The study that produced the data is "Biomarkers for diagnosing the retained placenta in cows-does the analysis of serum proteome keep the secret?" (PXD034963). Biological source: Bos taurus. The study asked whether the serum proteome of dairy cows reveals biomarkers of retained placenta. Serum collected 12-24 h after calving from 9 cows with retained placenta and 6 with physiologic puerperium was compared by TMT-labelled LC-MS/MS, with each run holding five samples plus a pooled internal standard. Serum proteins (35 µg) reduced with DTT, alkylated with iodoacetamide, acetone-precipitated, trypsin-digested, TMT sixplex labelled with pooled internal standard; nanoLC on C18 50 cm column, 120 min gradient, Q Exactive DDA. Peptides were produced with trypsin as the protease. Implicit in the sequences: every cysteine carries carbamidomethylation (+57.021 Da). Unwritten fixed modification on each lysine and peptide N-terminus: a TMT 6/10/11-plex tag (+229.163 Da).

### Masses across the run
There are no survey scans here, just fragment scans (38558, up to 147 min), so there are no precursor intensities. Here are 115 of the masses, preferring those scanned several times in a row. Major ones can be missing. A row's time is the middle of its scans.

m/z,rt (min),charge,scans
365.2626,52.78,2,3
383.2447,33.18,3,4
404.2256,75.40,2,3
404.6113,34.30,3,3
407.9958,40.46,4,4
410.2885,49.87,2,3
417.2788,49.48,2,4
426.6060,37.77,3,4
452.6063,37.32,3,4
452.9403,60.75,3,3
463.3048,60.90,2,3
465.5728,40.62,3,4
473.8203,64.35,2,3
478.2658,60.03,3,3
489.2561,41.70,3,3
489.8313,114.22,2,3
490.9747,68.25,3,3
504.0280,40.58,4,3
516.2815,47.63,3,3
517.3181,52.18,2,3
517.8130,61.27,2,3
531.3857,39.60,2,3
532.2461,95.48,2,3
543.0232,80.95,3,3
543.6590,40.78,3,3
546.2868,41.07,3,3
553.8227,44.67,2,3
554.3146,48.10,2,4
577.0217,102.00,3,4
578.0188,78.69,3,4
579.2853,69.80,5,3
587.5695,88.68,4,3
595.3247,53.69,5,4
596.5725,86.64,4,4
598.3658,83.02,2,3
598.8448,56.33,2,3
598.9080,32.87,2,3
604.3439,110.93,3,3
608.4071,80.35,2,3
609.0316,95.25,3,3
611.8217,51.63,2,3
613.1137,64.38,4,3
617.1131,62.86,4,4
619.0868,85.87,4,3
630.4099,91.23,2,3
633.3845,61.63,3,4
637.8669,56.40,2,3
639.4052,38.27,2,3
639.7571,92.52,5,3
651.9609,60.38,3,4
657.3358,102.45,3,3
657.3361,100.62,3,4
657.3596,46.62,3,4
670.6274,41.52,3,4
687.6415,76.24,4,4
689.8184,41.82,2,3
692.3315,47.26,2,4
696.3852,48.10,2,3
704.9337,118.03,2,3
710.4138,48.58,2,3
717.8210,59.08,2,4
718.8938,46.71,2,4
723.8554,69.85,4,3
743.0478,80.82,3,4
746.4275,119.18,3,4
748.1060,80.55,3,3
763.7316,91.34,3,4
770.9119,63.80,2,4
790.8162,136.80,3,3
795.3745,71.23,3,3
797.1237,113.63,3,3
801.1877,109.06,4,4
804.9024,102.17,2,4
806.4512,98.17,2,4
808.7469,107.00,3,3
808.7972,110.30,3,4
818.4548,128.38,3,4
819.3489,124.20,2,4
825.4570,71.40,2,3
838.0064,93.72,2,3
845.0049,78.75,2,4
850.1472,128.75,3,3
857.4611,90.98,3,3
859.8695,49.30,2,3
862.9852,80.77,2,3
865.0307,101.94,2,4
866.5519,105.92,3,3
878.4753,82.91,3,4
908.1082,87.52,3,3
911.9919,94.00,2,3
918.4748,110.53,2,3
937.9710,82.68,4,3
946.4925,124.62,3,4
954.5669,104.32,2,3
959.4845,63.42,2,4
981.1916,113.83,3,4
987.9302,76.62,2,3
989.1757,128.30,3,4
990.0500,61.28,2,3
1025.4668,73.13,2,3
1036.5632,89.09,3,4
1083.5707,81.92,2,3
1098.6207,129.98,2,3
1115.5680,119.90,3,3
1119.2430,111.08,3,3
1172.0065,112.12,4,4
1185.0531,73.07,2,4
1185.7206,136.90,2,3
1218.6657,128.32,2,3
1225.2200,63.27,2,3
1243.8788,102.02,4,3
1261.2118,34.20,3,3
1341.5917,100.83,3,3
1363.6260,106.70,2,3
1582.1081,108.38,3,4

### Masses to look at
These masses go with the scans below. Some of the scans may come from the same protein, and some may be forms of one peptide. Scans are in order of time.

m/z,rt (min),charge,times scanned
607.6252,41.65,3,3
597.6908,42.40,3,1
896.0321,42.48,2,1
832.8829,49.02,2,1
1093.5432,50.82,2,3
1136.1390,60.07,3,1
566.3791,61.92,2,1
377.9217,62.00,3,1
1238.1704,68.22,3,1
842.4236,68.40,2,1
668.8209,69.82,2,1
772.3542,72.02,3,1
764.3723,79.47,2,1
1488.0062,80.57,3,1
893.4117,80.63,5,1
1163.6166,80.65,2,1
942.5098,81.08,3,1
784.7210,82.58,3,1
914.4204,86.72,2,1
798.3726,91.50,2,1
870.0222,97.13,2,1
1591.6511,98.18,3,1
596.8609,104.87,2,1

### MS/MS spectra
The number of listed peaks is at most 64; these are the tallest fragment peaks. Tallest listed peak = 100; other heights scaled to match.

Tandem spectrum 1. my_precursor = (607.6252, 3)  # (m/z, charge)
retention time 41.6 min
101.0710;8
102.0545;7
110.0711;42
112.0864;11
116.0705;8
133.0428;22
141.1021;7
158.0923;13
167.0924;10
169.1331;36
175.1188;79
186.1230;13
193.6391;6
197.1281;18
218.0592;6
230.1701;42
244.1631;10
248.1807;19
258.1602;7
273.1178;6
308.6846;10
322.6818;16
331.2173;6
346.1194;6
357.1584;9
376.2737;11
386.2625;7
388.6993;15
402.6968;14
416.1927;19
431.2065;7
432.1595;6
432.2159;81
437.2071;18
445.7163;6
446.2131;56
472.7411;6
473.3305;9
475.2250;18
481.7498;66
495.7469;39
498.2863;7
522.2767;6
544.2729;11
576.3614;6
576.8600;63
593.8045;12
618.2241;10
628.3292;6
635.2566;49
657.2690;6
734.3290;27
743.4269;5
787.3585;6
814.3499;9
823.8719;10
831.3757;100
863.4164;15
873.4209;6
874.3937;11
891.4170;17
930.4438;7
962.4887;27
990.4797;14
Peak identities: 175.12 -> y1, 475.23 -> y4, 635.26 -> y5, 734.33 -> y6, 831.38 -> y7, 416.19 -> y7++, 930.44 -> y8, 193.64 -> b1++, 258.16 -> b2++, 322.68 -> b3++, 402.70 -> b4++, 891.42 -> b5, 446.21 -> b5++, 990.48 -> b6, 495.75 -> b6++, 544.27 -> b7++, 593.80 -> b8++, 823.87 -> b12++, 158.09 -> y1-NH3, 273.12 -> y2-NH3, 618.22 -> y5-NH3, 814.35 -> y7-NH3, 498.29 -> b2-NH3, 787.36 -> b4-NH3, 874.39 -> b5-NH3, 437.21 -> b5-H2O++, 962.49 -> a6, 169.13 -> internal VP-CO, 197.13 -> internal VP, 218.06 -> internal CG, 346.12 -> internal CGQ, 357.16 -> internal PVC, 657.27 -> internal PVCGQD, 101.07 -> immonium Q, 102.05 -> immonium E, 112.09 -> immonium R-NH3, 133.04 -> immonium C(cam), 230.17 -> cleaved tag
Likeliest peptide: REECSVPVCGQDR, almost certain

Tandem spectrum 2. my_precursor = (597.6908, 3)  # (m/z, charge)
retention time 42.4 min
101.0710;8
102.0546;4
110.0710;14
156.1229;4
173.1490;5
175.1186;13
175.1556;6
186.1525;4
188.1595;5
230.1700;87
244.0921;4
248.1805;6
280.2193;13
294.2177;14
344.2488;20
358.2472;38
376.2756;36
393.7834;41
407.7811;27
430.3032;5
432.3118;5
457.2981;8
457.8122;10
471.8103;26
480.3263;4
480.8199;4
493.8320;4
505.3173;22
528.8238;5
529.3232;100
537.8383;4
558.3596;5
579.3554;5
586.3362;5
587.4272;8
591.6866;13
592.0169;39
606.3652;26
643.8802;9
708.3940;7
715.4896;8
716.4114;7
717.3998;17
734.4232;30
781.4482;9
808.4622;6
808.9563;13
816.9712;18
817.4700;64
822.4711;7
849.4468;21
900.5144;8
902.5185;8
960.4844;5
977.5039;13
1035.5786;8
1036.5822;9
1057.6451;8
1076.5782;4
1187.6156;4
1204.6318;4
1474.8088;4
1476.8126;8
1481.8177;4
Peak identities: 376.28 -> y1, 505.32 -> y2, 606.37 -> y3, 734.42 -> y4, 849.45 -> y5, 977.50 -> y6, 1076.58 -> y7, 1204.63 -> y8, 587.43 -> b1, 294.22 -> b1++, 715.49 -> b2, 358.25 -> b2++, 407.78 -> b3++, 471.81 -> b4++, 1057.65 -> b5, 529.32 -> b5++, 643.88 -> b7++, 708.39 -> b8++, 716.41 -> y4-H2O, 717.40 -> y4-NH3, 960.48 -> y6-NH3, 1187.62 -> y8-NH3, 591.69 -> prec-H2O+++, 592.02 -> prec-NH3+++, 244.09 -> internal QD, 101.07 -> immonium Q, 102.05 -> immonium E, 230.17 -> cleaved tag
Likeliest peptide: KQVQDQTEK, almost certain

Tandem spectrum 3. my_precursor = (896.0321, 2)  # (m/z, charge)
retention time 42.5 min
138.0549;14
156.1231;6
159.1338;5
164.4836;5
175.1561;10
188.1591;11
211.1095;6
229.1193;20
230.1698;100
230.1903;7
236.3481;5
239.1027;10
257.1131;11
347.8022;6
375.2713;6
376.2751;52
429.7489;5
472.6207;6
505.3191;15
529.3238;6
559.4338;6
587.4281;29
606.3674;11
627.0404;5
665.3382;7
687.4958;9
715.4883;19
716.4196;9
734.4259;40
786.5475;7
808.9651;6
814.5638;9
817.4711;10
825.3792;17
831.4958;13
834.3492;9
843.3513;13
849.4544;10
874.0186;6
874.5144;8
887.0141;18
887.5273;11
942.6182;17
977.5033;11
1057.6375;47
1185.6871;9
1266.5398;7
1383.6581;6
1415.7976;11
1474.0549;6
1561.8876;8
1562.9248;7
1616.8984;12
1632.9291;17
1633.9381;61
Same neutral mass as scan 2, at another charge and at about the same time. The peaks in common include that scan's b5, b5++, y1, y2, y3, y4, y5 and y6.
Peak identities: 376.28 -> y1, 505.32 -> y2, 606.37 -> y3, 734.43 -> y4, 849.45 -> y5, 977.50 -> y6, 587.43 -> b1, 715.49 -> b2, 814.56 -> b3, 942.62 -> b4, 1057.64 -> b5, 529.32 -> b5++, 1185.69 -> b6, 1415.80 -> b8, 716.42 -> y4-H2O, 559.43 -> a1, 687.50 -> a2, 887.01 -> prec-H2O++, 887.53 -> prec-NH3++, 230.17 -> cleaved tag
Likeliest peptide: KQVQDQTEK, almost certain

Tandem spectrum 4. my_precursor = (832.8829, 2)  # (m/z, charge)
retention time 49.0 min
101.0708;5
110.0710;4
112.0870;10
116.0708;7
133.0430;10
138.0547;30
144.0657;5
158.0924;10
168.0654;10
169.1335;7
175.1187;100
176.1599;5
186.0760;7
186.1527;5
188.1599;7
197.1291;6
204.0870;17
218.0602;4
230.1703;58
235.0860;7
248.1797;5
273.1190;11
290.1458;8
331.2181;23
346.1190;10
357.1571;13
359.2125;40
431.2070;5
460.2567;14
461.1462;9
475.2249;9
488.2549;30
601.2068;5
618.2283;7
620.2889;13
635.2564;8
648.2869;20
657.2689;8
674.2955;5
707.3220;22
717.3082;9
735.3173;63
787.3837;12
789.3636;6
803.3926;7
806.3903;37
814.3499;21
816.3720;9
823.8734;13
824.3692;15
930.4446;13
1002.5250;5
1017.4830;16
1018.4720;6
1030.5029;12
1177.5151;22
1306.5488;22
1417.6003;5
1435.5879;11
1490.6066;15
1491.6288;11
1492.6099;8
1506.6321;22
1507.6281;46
Relative to scan 1, this peptide measures about 156.10 Da lighter. The peaks in common include that scan's y1, y4, y5 and y8. Shifted by that mass: that scan's b5 to 735.32 (b4 here).
Peak identities: 175.12 -> y1, 290.15 -> y2, 475.22 -> y4, 635.26 -> y5, 930.44 -> y8, 1017.48 -> y9, 1177.52 -> y10, 1306.55 -> y11, 359.21 -> b1, 488.25 -> b2, 648.29 -> b3, 735.32 -> b4, 1030.50 -> b7, 158.09 -> y1-NH3, 273.12 -> y2-NH3, 618.23 -> y5-NH3, 814.35 -> y7-NH3, 717.31 -> b4-H2O, 816.37 -> b5-H2O, 331.22 -> a1, 460.26 -> a2, 620.29 -> a3, 707.32 -> a4, 823.87 -> prec-H2O++, 824.37 -> prec-NH3++, 169.13 -> internal VP-CO, 197.13 -> internal VP, 218.06 -> internal CG, 346.12 -> internal CGQ, 357.16 -> internal PVC, 461.15 -> internal CGQD, 657.27 -> internal PVCGQD, 101.07 -> immonium Q, 112.09 -> immonium R-NH3, 133.04 -> immonium C(cam), 230.17 -> cleaved tag
Likeliest peptide: EECSVPVCGQDR, almost certain

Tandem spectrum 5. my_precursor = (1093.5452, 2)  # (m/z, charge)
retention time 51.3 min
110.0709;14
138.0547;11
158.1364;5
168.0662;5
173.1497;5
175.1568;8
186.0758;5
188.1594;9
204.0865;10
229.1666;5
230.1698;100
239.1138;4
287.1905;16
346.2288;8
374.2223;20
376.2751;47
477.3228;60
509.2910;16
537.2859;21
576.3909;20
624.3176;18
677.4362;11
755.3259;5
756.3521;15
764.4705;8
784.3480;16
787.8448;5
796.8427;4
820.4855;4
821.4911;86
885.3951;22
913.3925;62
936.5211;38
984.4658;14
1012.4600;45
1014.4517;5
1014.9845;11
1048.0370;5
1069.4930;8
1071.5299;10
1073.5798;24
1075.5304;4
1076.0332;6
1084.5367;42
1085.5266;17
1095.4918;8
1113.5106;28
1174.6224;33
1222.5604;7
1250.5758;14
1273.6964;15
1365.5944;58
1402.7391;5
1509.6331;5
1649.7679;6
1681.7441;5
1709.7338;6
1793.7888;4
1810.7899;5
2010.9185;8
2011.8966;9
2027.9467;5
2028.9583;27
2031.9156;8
Peak identities: 376.28 -> y1, 477.32 -> y2, 576.39 -> y3, 677.44 -> y4, 764.47 -> y5, 821.49 -> y6, 936.52 -> y7, 1073.58 -> y8, 1174.62 -> y9, 1273.70 -> y10, 1402.74 -> y11, 287.19 -> b1, 374.22 -> b2, 537.29 -> b3, 624.32 -> b4, 784.35 -> b5, 913.39 -> b6, 1012.46 -> b7, 1113.51 -> b8, 1250.58 -> b9, 1365.59 -> b10, 1509.63 -> b12, 755.33 -> b12++, 1810.79 -> b15, 1095.49 -> b8-H2O, 796.84 -> b13-H2O++, 346.23 -> a2, 509.29 -> a3, 756.35 -> a5, 885.40 -> a6, 984.47 -> a7, 1084.54 -> prec-H2O++, 239.11 -> internal TH, 110.07 -> immonium H, 230.17 -> cleaved tag
Likeliest peptide: GSYSCEVTHDGSTVTK, more likely than not

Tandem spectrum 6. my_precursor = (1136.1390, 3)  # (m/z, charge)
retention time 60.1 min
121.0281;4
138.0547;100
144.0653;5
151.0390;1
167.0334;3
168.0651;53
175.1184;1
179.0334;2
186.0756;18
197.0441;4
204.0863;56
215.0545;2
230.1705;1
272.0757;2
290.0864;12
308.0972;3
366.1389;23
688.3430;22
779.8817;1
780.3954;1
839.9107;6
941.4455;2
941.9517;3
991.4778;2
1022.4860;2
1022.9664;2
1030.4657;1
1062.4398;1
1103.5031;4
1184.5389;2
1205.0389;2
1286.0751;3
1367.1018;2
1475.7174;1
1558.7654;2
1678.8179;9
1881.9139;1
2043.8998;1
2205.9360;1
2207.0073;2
Peak identities: 175.12 -> y1, 688.34 -> y6, 138.05 -> HexNAc fragment oxonium, 144.07 -> HexNAc fragment oxonium, 168.07 -> HexNAc-2H2O oxonium, 186.08 -> HexNAc-H2O oxonium, 204.09 -> HexNAc oxonium, 290.09 -> NeuGc-H2O oxonium, 308.10 -> NeuGc oxonium, 366.14 -> HexHexNAc oxonium, 839.91 -> Y1++, 941.45 -> Y2++, 1022.49 -> Y3++, 1103.50 -> Y4++, 1184.54 -> Y5++, 1475.72 -> Y0, 1678.82 -> Y1, 1881.91 -> Y2, 230.17 -> cleaved tag, 941.95 -> Y2++ isotope
Likeliest peptide: EN[Glycan:HexNAc4Hex5NeuGc1]ISDPTSPMR as its M+1 isotope, highly likely

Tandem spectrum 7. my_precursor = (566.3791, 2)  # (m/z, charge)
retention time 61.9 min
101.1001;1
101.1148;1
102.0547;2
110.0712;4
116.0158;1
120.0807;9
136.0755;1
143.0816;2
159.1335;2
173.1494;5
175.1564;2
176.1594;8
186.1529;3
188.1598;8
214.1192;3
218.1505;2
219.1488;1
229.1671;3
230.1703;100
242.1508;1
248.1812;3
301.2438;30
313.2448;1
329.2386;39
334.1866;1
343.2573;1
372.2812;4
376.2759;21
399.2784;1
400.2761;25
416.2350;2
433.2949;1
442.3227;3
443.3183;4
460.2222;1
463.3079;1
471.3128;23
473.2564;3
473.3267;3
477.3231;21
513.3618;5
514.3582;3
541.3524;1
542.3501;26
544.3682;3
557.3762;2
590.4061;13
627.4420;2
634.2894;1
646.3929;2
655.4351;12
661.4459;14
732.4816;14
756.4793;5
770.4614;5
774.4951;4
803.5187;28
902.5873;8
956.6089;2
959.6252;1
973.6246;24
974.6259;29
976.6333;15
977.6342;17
Peak identities: 376.28 -> y1, 477.32 -> y2, 590.41 -> y3, 661.45 -> y4, 732.48 -> y5, 803.52 -> y6, 329.24 -> b1, 400.28 -> b2, 471.31 -> b3, 542.35 -> b4, 655.44 -> b5, 756.48 -> b6, 301.24 -> a1, 372.28 -> a2, 443.32 -> a3, 514.36 -> a4, 627.44 -> a5, 557.38 -> prec-H2O++, 143.08 -> internal AA, 214.12 -> internal AAA, 230.17 -> cleaved tag
Likeliest peptide: VAAALTK, almost certain

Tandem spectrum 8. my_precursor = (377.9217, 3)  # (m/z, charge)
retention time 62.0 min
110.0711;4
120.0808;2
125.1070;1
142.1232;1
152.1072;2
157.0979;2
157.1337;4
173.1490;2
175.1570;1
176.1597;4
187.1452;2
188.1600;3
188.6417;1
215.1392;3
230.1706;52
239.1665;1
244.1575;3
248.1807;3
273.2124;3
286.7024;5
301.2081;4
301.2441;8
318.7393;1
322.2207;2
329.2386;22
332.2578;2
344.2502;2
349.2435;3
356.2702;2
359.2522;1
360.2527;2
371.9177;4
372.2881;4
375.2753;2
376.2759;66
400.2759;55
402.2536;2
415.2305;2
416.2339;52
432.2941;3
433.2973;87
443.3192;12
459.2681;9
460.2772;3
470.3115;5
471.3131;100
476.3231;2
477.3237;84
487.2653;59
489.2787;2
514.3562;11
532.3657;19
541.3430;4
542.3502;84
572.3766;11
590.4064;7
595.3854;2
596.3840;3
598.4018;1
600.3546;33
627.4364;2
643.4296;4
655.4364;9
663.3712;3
Same neutral mass as scan 7, at another charge and at about the same time. Shared peaks include that scan's b1, b2, b3, b4, b5, y1, y2 and y3.
Peak identities: 376.28 -> y1, 188.64 -> y1++, 477.32 -> y2, 239.17 -> y2++, 590.41 -> y3, 329.24 -> b1, 400.28 -> b2, 471.31 -> b3, 542.35 -> b4, 655.44 -> b5, 359.25 -> y1-NH3, 286.70 -> y3-H2O++, 643.43 -> y4-H2O, 322.22 -> y4-H2O++, 301.24 -> a1, 443.32 -> a3, 514.36 -> a4, 627.44 -> a5, 371.92 -> prec-H2O+++, 187.15 -> internal LT-CO, 215.14 -> internal LT, 230.17 -> cleaved tag
Likeliest peptide: VAAALTK, highly likely

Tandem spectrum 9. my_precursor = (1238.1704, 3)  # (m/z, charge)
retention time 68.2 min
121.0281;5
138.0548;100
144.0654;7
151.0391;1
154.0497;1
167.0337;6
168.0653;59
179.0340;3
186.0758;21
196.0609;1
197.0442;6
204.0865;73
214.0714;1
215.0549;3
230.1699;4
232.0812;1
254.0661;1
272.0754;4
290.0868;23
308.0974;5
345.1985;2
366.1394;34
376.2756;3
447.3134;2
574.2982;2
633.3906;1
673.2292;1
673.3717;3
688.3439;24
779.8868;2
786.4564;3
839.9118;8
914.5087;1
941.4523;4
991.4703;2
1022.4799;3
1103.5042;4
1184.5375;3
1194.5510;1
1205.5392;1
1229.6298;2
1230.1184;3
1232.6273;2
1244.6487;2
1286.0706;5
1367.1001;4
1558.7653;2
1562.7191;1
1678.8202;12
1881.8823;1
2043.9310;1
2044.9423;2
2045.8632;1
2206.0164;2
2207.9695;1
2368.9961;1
Peak identities: 688.34 -> y6, 673.37 -> b4, 138.05 -> HexNAc fragment oxonium, 144.07 -> HexNAc fragment oxonium, 168.07 -> HexNAc-2H2O oxonium, 186.08 -> HexNAc-H2O oxonium, 204.09 -> HexNAc oxonium, 290.09 -> NeuGc-H2O oxonium, 308.10 -> NeuGc oxonium, 366.14 -> HexHexNAc oxonium, 839.91 -> Y1++, 941.45 -> Y2++, 1022.48 -> Y3++, 1103.50 -> Y4++, 1184.54 -> Y5++, 1678.82 -> Y1, 1881.88 -> Y2, 2043.93 -> Y3, 2206.02 -> Y4, 230.17 -> cleaved tag, 2044.94 -> Y3 isotope
Likeliest peptide: EN[Glycan:HexNAc4Hex5NeuGc2]ISDPTSPMR, highly likely

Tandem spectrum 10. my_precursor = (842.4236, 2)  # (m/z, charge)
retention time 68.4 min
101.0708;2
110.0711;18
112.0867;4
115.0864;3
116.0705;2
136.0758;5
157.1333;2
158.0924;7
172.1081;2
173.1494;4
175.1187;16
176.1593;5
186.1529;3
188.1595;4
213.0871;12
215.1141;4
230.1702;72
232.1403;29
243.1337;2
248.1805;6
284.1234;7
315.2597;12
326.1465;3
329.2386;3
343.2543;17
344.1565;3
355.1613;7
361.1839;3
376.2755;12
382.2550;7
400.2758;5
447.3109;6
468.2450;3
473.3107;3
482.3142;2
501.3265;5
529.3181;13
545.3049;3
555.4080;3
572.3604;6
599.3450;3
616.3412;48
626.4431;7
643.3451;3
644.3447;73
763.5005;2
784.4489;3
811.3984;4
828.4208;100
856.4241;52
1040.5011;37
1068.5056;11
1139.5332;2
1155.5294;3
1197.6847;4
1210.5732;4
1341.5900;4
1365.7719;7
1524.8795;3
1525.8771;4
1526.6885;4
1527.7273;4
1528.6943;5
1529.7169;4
Peak identities: 175.12 -> y1, 232.14 -> y2, 361.18 -> y3, 545.30 -> y5, 616.34 -> y6, 828.42 -> y8, 1040.50 -> y10, 1155.53 -> y11, 1341.59 -> y13, 343.25 -> b1, 400.28 -> b2, 529.32 -> b3, 644.34 -> b4, 856.42 -> b6, 1068.51 -> b8, 1139.53 -> b9, 1210.57 -> b10, 158.09 -> y1-NH3, 215.11 -> y2-NH3, 344.16 -> y3-NH3, 811.40 -> y8-NH3, 315.26 -> a1, 501.33 -> a3, 213.09 -> internal DP, 243.13 -> internal IE, 284.12 -> internal PDA, 355.16 -> internal PDAA, 468.25 -> internal PDAAI, 112.09 -> immonium R-NH3, 230.17 -> cleaved tag
Likeliest peptide: LGEDPDPDAAIEGR, almost certain

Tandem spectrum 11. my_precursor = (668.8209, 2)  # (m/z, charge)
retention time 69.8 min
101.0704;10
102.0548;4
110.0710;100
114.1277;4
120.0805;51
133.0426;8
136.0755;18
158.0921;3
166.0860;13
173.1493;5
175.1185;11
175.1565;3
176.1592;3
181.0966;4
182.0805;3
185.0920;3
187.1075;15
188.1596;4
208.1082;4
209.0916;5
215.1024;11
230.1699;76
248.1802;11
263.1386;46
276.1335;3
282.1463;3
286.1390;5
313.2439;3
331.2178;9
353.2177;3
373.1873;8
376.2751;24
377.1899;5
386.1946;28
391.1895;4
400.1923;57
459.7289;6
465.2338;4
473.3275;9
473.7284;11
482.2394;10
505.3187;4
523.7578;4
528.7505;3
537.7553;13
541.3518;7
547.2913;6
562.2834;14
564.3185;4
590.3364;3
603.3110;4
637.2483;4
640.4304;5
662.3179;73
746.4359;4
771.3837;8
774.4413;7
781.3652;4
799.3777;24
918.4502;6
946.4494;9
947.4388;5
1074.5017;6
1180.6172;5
Peak identities: 166.09 -> y1, 263.14 -> y2, 331.22 -> b1, 547.29 -> b3, 662.32 -> b4, 799.38 -> b5, 400.19 -> b5++, 946.45 -> b6, 473.73 -> b6++, 1074.50 -> b7, 537.76 -> b7++, 373.19 -> y3-H2O, 781.37 -> b5-H2O, 391.19 -> b5-H2O++, 528.75 -> b7-H2O++, 771.38 -> a5, 918.45 -> a6, 276.13 -> internal FQ, 101.07 -> immonium Q, 102.05 -> immonium E, 110.07 -> immonium H, 120.08 -> immonium F, 230.17 -> cleaved tag
Likeliest peptide: TSEDHFQPF, almost certain

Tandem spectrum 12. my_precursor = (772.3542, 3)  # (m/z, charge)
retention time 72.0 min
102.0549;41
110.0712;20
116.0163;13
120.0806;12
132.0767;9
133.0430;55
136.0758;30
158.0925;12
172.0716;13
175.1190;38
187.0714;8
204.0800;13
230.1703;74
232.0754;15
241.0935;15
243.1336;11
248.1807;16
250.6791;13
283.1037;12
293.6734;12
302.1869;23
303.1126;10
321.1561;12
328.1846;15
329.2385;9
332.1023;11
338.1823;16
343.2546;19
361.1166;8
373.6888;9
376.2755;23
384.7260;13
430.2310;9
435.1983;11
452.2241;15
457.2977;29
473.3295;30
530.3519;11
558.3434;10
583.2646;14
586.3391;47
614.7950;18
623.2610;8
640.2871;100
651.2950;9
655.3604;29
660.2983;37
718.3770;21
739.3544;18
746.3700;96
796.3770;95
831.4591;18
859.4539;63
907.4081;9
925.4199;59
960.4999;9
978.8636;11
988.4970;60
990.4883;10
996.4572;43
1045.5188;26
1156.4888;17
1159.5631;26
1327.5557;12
Peak identities: 175.12 -> y1, 338.18 -> y2, 452.22 -> y3, 583.26 -> y4, 640.29 -> y5, 739.35 -> y6, 796.38 -> y7, 925.42 -> y8, 996.46 -> y9, 1156.49 -> y10, 1327.56 -> y12, 343.25 -> b1, 457.30 -> b2, 586.34 -> b3, 746.37 -> b4, 859.45 -> b5, 988.50 -> b6, 1045.52 -> b7, 1159.56 -> b8, 158.09 -> y1-NH3, 321.16 -> y2-NH3, 435.20 -> y3-NH3, 623.26 -> y5-NH3, 907.41 -> y8-H2O, 558.34 -> a3, 718.38 -> a4, 831.46 -> a5, 960.50 -> a6, 172.07 -> internal GN, 187.07 -> internal EG, 204.08 -> internal CA-CO, 232.08 -> internal CA, 243.13 -> internal LE, 303.11 -> internal GMN, 332.10 -> internal GNC, 361.12 -> internal CAE, 102.05 -> immonium E, 133.04 -> immonium C(cam), 136.08 -> immonium Y, 230.17 -> cleaved tag
Likeliest peptide: LNECLEGNCAEGVGMNYR, almost certain

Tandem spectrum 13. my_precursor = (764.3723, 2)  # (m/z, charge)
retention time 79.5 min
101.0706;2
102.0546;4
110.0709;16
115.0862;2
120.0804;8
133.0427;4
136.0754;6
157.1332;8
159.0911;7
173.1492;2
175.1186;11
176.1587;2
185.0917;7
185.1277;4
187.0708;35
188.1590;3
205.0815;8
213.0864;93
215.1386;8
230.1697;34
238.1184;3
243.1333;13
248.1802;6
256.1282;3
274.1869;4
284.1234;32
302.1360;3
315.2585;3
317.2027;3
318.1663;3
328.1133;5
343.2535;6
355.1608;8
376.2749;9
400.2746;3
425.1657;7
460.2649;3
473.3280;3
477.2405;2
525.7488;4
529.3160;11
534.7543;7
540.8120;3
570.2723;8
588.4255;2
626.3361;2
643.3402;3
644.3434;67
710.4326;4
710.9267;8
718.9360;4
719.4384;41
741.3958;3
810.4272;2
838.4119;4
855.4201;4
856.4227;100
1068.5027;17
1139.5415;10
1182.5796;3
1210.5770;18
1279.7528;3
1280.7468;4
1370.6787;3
Against scan 10, the neutral mass is about 156.10 Da lighter. Shared peaks include scan 10's b1, b2, b3, b4, b6, b8, b9 and b10. Moved by the same mass: scan 10's y3 to 205.08 (y2 here).
Peak identities: 205.08 -> y2, 318.17 -> y3, 343.25 -> b1, 400.27 -> b2, 529.32 -> b3, 644.34 -> b4, 741.40 -> b5, 856.42 -> b6, 1068.50 -> b8, 1139.54 -> b9, 1210.58 -> b10, 187.07 -> y2-H2O, 626.34 -> b4-H2O, 838.41 -> b6-H2O, 315.26 -> a1, 1182.58 -> a10, 157.13 -> internal AI-CO, 185.09 -> internal DP-CO, 185.13 -> internal AI, 213.09 -> internal DP, 215.14 -> internal IE-CO, 243.13 -> internal IE, 284.12 -> internal PDA, 328.11 -> internal DPD, 355.16 -> internal PDAA, 425.17 -> internal DPDP, 102.05 -> immonium E, 230.17 -> cleaved tag
Likeliest peptide: LGEDPDPDAAIEG, almost certain

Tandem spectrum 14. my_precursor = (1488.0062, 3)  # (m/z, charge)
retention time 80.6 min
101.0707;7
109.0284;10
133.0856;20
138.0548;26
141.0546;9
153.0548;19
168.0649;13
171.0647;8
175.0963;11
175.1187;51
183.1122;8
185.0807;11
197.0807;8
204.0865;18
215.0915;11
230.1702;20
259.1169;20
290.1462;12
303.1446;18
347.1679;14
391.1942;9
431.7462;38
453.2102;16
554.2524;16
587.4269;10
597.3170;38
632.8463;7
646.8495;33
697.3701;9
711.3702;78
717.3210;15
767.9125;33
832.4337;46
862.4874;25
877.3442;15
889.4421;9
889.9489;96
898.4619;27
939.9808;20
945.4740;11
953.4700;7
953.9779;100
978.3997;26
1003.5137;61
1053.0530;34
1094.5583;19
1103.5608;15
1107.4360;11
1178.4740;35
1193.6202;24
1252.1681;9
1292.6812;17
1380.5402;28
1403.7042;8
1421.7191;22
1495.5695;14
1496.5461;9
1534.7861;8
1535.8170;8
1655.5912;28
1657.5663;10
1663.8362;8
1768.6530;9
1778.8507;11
Peak identities: 175.12 -> y1, 290.15 -> y2, 453.21 -> y3, 554.25 -> y4, 717.32 -> y5, 877.34 -> y6, 978.40 -> y7, 1107.44 -> y8, 1178.47 -> y9, 1380.54 -> y11, 1495.57 -> y12, 1655.59 -> y13, 1768.65 -> y14, 587.43 -> b1, 862.49 -> b3, 431.75 -> b3++, 1193.62 -> b6, 597.32 -> b6++, 1292.68 -> b7, 646.85 -> b7++, 1421.72 -> b8, 711.37 -> b8++, 767.91 -> b9++, 1663.84 -> b10, 832.43 -> b10++, 889.95 -> b11++, 953.98 -> b12++, 1003.51 -> b13++, 1053.05 -> b14++, 1103.56 -> b15++, 1403.70 -> b21++, 945.47 -> b12-NH3++, 1094.56 -> b15-H2O++, 101.07 -> immonium Q, 230.17 -> cleaved tag
Likeliest peptide: KCDTTEVELEDQVVTASQSNICDSDAETCYTYDR as its M+1 isotope, highly likely

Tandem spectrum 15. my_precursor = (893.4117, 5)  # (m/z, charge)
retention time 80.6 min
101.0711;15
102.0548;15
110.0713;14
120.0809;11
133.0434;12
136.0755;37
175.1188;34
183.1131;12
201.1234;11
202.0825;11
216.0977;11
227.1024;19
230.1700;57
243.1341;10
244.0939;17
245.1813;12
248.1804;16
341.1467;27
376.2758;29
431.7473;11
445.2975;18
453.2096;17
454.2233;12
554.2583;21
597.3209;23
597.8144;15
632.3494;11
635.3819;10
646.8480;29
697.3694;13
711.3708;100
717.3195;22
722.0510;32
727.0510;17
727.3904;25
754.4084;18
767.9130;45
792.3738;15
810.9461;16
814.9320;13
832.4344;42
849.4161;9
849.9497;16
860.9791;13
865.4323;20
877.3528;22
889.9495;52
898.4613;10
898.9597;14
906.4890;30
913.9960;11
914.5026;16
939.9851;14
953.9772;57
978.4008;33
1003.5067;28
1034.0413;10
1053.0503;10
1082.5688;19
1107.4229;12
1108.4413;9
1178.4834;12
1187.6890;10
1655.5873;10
Peak identities: 175.12 -> y1, 453.21 -> y3, 554.26 -> y4, 717.32 -> y5, 877.35 -> y6, 978.40 -> y7, 1178.48 -> y9, 1655.59 -> y13, 431.75 -> b3++, 597.32 -> b6++, 646.85 -> b7++, 711.37 -> b8++, 767.91 -> b9++, 832.43 -> b10++, 889.95 -> b11++, 953.98 -> b12++, 1003.51 -> b13++, 1053.05 -> b14++, 183.11 -> internal VT-H2O, 201.12 -> internal VT, 202.08 -> internal SN, 216.10 -> internal SQ, 243.13 -> internal EL, 244.09 -> internal DQ, 101.07 -> immonium Q, 102.05 -> immonium E, 133.04 -> immonium C(cam), 136.08 -> immonium Y, 230.17 -> cleaved tag
Likeliest peptide: KCDTTEVELEDQVVTASQSNICDSDAETCYTYDR as its M+2 isotope, highly likely

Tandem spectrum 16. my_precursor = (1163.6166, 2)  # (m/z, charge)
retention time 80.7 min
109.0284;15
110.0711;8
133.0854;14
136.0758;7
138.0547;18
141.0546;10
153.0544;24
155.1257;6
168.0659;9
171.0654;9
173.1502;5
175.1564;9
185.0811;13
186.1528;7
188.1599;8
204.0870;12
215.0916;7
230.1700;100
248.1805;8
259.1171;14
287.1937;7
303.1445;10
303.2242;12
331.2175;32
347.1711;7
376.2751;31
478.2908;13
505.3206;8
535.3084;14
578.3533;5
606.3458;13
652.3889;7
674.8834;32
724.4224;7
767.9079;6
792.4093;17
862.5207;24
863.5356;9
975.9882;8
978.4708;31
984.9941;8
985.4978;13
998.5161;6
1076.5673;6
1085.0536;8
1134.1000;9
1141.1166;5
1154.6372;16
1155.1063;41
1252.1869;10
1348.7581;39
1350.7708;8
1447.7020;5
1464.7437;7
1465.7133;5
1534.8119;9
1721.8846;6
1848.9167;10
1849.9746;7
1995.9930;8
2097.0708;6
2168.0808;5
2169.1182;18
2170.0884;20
Peak identities: 376.28 -> y1, 505.32 -> y2, 652.39 -> y3, 862.52 -> y5, 1348.76 -> y9, 674.88 -> y9++, 1534.81 -> y11, 767.91 -> y11++, 1848.92 -> y15, 1995.99 -> y16, 998.52 -> y16++, 331.22 -> b1, 478.29 -> b2, 535.31 -> b3, 606.35 -> b4, 792.41 -> b6, 978.47 -> b8, 975.99 -> b16++, 1447.70 -> b12-NH3, 303.22 -> a1, 578.35 -> a4, 1155.11 -> prec-NH3++, 230.17 -> cleaved tag
Likeliest peptide: TFGAGEADCGLRPLFEK, almost certain

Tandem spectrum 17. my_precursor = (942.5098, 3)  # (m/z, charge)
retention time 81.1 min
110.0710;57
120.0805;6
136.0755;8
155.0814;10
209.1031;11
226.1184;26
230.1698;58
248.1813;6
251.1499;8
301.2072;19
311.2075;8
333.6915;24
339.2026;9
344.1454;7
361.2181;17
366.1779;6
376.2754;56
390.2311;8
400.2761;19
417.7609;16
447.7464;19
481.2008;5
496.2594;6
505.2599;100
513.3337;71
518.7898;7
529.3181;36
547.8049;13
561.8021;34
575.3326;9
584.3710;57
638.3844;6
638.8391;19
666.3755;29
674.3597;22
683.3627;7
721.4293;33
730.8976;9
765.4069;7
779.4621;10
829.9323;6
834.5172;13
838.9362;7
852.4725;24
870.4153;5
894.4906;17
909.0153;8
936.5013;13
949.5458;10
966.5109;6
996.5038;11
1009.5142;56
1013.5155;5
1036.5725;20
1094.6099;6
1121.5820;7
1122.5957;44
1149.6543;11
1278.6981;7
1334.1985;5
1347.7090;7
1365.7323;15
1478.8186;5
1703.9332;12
Peak identities: 376.28 -> y1, 513.33 -> y2, 584.37 -> y3, 721.43 -> y4, 361.22 -> y4++, 834.52 -> y5, 417.76 -> y5++, 949.55 -> y6, 1036.57 -> y7, 518.79 -> y7++, 1149.65 -> y8, 575.33 -> y8++, 1278.70 -> y9, 1365.73 -> y10, 683.36 -> y10++, 1478.82 -> y11, 1703.93 -> y14, 852.47 -> y14++, 909.02 -> y15++, 301.21 -> b1, 400.28 -> b2, 529.32 -> b3, 666.38 -> b4, 333.69 -> b4++, 779.46 -> b5, 390.23 -> b5++, 894.49 -> b6, 447.75 -> b6++, 1009.51 -> b7, 505.26 -> b7++, 1122.60 -> b8, 561.80 -> b8++, 638.84 -> b10++, 1347.71 -> b11, 674.36 -> b11++, 730.90 -> b12++, 838.94 -> b14++, 996.50 -> b17++, 1121.58 -> b19++, 496.26 -> b7-H2O++, 765.41 -> b13-H2O++, 829.93 -> b14-H2O++, 638.38 -> a4, 1094.61 -> a8, 936.50 -> prec-H2O+++, 155.08 -> internal PG, 209.10 -> internal HA, 226.12 -> internal PGA, 251.15 -> internal HL, 339.20 -> internal LPGA, 344.15 -> internal LDD, 366.18 -> internal VEH, 481.20 -> internal HLDD, 110.07 -> immonium H, 230.17 -> cleaved tag
Likeliest peptide: AVEHLDDLPGALSELSDLHAHK, almost certain

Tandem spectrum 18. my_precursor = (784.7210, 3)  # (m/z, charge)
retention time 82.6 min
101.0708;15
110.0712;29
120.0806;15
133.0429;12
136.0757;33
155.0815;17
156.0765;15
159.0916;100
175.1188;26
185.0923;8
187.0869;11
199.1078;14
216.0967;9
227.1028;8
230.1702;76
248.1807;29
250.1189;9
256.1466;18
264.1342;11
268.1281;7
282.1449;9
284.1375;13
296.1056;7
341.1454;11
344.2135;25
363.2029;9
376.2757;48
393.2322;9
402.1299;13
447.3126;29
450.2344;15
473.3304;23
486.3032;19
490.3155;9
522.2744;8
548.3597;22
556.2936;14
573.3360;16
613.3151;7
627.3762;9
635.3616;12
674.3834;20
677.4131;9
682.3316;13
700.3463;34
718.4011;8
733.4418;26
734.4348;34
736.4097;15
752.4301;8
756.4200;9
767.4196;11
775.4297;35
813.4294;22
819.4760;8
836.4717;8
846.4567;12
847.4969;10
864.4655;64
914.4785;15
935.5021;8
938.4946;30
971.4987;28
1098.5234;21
Peak identities: 175.12 -> y1, 486.30 -> y4, 573.34 -> y5, 674.38 -> y6, 775.43 -> y7, 938.49 -> y8, 1098.52 -> y9, 344.21 -> b1, 556.29 -> b3, 613.32 -> b4, 700.35 -> b5, 813.43 -> b6, 914.48 -> b7, 971.50 -> b8, 682.33 -> b5-H2O, 133.04 -> immonium C(cam), 136.08 -> immonium Y, 159.09 -> immonium W, 230.17 -> cleaved tag
Likeliest peptide: NPDGSITGPWCYTTSPTLR, almost certain

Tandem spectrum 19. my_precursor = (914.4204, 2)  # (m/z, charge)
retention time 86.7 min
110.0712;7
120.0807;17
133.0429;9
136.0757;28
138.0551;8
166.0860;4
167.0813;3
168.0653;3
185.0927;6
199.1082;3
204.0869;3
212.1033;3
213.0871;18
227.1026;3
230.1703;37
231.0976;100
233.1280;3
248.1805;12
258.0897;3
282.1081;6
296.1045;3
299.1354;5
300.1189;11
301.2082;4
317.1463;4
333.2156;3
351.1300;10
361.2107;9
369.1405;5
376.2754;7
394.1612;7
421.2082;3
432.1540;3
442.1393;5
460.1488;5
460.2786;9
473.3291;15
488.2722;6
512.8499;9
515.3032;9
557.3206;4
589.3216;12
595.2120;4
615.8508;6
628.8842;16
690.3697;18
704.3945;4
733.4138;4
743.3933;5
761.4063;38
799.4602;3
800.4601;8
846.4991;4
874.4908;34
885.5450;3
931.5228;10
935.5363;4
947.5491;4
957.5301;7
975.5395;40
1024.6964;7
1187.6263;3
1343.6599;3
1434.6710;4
Peak identities: 231.10 -> y2, 394.16 -> y3, 361.21 -> b1, 460.28 -> b2, 589.32 -> b3, 690.37 -> b4, 761.41 -> b5, 874.49 -> b6, 975.54 -> b7, 1187.63 -> b9, 1434.67 -> b11, 213.09 -> y2-H2O, 743.39 -> b5-H2O, 957.53 -> b7-H2O, 333.22 -> a1, 733.41 -> a5, 846.50 -> a6, 947.55 -> a7, 199.11 -> internal TP, 282.11 -> internal PDS-H2O, 300.12 -> internal PDS, 460.15 -> internal PDSC, 133.04 -> immonium C(cam), 136.08 -> immonium Y, 230.17 -> cleaved tag
Likeliest peptide: MVETALTPDSCYPD, almost certain

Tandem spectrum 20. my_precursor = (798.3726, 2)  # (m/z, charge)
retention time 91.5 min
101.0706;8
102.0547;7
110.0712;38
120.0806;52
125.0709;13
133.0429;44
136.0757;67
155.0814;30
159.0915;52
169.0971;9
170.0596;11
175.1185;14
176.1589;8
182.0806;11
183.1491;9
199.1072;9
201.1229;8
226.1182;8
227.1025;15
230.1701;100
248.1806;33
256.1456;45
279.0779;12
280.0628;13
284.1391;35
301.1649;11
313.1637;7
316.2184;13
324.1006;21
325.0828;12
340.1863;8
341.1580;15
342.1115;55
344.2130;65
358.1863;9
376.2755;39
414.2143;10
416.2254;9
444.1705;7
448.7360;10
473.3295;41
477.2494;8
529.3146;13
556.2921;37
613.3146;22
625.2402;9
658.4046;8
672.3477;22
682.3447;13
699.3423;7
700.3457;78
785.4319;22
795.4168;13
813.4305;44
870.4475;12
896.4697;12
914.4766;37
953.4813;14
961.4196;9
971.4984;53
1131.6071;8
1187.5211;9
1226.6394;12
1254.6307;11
Compared with scan 18, the neutral mass is about 756.41 Da lighter. The peaks in common include scan 18's b1, b3, b4, b5, b6, b7 and b8. Moved by the same mass: that scan's y8 to 182.08 (y1 here), y9 to 342.11 (y2 here).
Peak identities: 182.08 -> y1, 342.11 -> y2, 625.24 -> y4, 344.21 -> b1, 556.29 -> b3, 613.31 -> b4, 700.35 -> b5, 813.43 -> b6, 914.48 -> b7, 971.50 -> b8, 1254.63 -> b10, 324.10 -> y2-H2O, 795.42 -> b6-H2O, 896.47 -> b7-H2O, 953.48 -> b8-H2O, 316.22 -> a1, 672.35 -> a5, 785.43 -> a6, 1226.64 -> a10, 155.08 -> internal GP, 201.12 -> internal SI, 256.15 -> internal PW-CO, 284.14 -> internal PW, 341.16 -> internal GPW, 444.17 -> internal PWC, 133.04 -> immonium C(cam), 136.08 -> immonium Y, 159.09 -> immonium W, 230.17 -> cleaved tag
Likeliest peptide: NPDGSITGPWCY, almost certain

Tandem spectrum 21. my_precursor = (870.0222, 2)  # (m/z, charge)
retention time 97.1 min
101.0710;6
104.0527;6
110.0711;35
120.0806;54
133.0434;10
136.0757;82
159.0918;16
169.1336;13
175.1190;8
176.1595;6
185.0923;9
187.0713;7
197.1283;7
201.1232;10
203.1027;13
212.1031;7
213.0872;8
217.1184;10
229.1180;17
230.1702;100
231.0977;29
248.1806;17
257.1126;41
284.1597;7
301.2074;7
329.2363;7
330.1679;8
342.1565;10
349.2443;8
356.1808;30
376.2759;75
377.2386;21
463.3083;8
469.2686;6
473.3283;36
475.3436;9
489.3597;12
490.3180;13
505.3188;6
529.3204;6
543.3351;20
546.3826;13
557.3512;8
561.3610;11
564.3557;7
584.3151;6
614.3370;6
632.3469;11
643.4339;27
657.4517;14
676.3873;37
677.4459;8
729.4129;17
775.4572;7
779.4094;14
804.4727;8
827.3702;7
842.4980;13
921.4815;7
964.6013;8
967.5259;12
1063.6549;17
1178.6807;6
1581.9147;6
Peak identities: 376.28 -> y1, 463.31 -> y2, 564.36 -> y3, 677.45 -> y4, 1063.65 -> y8, 1178.68 -> y9, 377.24 -> b1, 490.32 -> b2, 561.36 -> b3, 676.39 -> b4, 775.46 -> b5, 349.24 -> a1, 120.08 -> immonium F, 230.17 -> cleaved tag
Likeliest peptide: FLAN[Deamidated]VSTVLTSK, almost certain

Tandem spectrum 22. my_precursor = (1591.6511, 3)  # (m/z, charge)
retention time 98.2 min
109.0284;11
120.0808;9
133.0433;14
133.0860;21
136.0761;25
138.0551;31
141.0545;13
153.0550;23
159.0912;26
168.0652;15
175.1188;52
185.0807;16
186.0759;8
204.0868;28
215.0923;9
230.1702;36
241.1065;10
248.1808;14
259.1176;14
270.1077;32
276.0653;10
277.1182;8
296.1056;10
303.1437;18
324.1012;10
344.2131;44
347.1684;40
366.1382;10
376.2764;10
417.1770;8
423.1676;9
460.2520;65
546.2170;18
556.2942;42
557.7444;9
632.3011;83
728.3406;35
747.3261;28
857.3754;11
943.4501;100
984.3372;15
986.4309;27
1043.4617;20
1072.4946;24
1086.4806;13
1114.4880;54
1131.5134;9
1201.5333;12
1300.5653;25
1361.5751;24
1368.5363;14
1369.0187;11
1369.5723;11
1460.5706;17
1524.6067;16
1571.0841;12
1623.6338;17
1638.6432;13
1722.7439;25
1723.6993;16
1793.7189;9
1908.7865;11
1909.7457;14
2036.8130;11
Peak identities: 175.12 -> y1, 347.17 -> y3, 460.25 -> y4, 632.30 -> y6, 747.33 -> y7, 943.45 -> y9, 1072.49 -> y10, 1201.53 -> y11, 1361.58 -> y12, 1524.61 -> y13, 344.21 -> b1, 556.29 -> b3, 728.34 -> b5, 857.38 -> b6, 986.43 -> b7, 1043.46 -> b8, 1114.49 -> b9, 1300.57 -> b10, 1623.63 -> b12, 1722.74 -> b13, 1908.79 -> b15, 270.11 -> internal PDG, 276.07 -> internal CD, 277.12 -> internal FE, 296.11 -> internal CY-CO, 324.10 -> internal CY, 417.18 -> internal PGDF, 423.17 -> internal CYV, 546.22 -> internal PGDFE, 120.08 -> immonium F, 133.04 -> immonium C(cam), 136.08 -> immonium Y, 159.09 -> immonium W, 230.17 -> cleaved tag
Likeliest peptide: NPDGDEEGAWCYVADQPGDFEYCDLNYCEEPVDGDLGDR as its M+2 isotope, more likely than not / NPDGDEEGAWCYVADQPGDFEYCDLN[Deamidated]YCEEPVDGDLGDR as its M+1 isotope, less likely

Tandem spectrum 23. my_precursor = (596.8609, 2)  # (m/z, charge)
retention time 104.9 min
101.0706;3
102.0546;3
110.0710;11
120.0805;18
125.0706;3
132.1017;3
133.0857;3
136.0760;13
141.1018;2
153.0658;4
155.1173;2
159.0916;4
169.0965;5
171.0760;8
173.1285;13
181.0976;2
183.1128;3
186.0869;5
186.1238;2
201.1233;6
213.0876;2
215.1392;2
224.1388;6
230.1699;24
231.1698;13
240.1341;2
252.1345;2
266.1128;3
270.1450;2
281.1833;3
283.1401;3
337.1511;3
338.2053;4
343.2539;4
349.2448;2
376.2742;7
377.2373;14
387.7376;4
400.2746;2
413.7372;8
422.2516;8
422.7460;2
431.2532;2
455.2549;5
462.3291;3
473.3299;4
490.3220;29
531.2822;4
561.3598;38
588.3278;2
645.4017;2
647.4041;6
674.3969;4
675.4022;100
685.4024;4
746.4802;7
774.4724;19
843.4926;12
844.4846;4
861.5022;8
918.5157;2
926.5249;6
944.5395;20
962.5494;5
Relative to scan 21, this peptide measures about 546.32 Da lighter. Recurring here: scan 21's b1, b2 and b3.
Peak identities: 132.10 -> y1, 231.17 -> y2, 377.24 -> b1, 490.32 -> b2, 561.36 -> b3, 675.40 -> b4, 774.47 -> b5, 861.50 -> b6, 962.55 -> b7, 843.49 -> b6-H2O, 944.54 -> b7-H2O, 349.24 -> a1, 462.33 -> a2, 647.40 -> a4, 746.48 -> a5, 173.13 -> internal TV-CO, 183.11 -> internal TV-H2O, 186.09 -> internal AN, 201.12 -> internal TV, 120.08 -> immonium F, 230.17 -> cleaved tag
Likeliest peptide: FLANVSTVL, almost certain

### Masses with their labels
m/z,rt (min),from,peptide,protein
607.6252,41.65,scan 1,REECSVPVCGQDR,F2
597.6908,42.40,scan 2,KQVQDQTEK,F2
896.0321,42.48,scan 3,KQVQDQTEK,F2
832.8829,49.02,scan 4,EECSVPVCGQDR,F2
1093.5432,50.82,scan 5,GSYSCEVTHDGSTVTK (uncertain),-
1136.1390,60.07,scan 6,EN[Glycan:HexNAc4Hex5NeuGc1]ISDPTSPMR as its M+1 isotope,JCHAIN
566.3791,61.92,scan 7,VAAALTK,HBA (or a close relative)
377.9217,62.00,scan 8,VAAALTK,HBA (or a close relative)
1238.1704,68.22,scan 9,EN[Glycan:HexNAc4Hex5NeuGc2]ISDPTSPMR,JCHAIN
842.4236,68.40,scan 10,LGEDPDPDAAIEGR,F2
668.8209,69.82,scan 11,TSEDHFQPF,F2
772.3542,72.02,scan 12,LNECLEGNCAEGVGMNYR,F2
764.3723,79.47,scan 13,LGEDPDPDAAIEG,F2
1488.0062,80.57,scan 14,KCDTTEVELEDQVVTASQSNICDSDAETCYTYDR as its M+1 isotope,JCHAIN
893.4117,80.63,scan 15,KCDTTEVELEDQVVTASQSNICDSDAETCYTYDR as its M+2 isotope,JCHAIN
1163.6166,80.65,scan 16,TFGAGEADCGLRPLFEK,F2
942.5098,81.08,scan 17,AVEHLDDLPGALSELSDLHAHK,HBA (or a close relative)
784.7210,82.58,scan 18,NPDGSITGPWCYTTSPTLR,F2
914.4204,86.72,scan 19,MVETALTPDSCYPD,JCHAIN
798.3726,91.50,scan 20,NPDGSITGPWCY,F2
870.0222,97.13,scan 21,FLAN[Deamidated]VSTVLTSK,HBA (or a close relative)
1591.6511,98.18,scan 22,NPDGDEEGAWCYVADQPGDFEYCDLNYCEEPVDGDLGDR as its M+2 isotope (uncertain),F2
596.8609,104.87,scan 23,FLANVSTVL,HBA (or a close relative)

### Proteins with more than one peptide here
- Scans 1, 2, 3, 4, 10, 11, 12, 13, 16, 18, 20 and 22: 11 peptides of Prothrombin (F2, P00735). These scans cover residues 101-118, 160-191, 265-326 and 331-356 of its 625 residues.
- Scans 6, 9, 14, 15 and 19: 3 peptides of Joining chain of multimeric IgA and IgM (JCHAIN, A0AAA9SFD8). These scans cover residues 127-137, 150-183 and 201-214 of its 214 residues.
- Scans 7, 8, 17, 21 and 23: 4 peptides of Hemoglobin subunit alpha (HBA, P01966). These scans cover residues 63-91 and 129-140 of its 142 residues.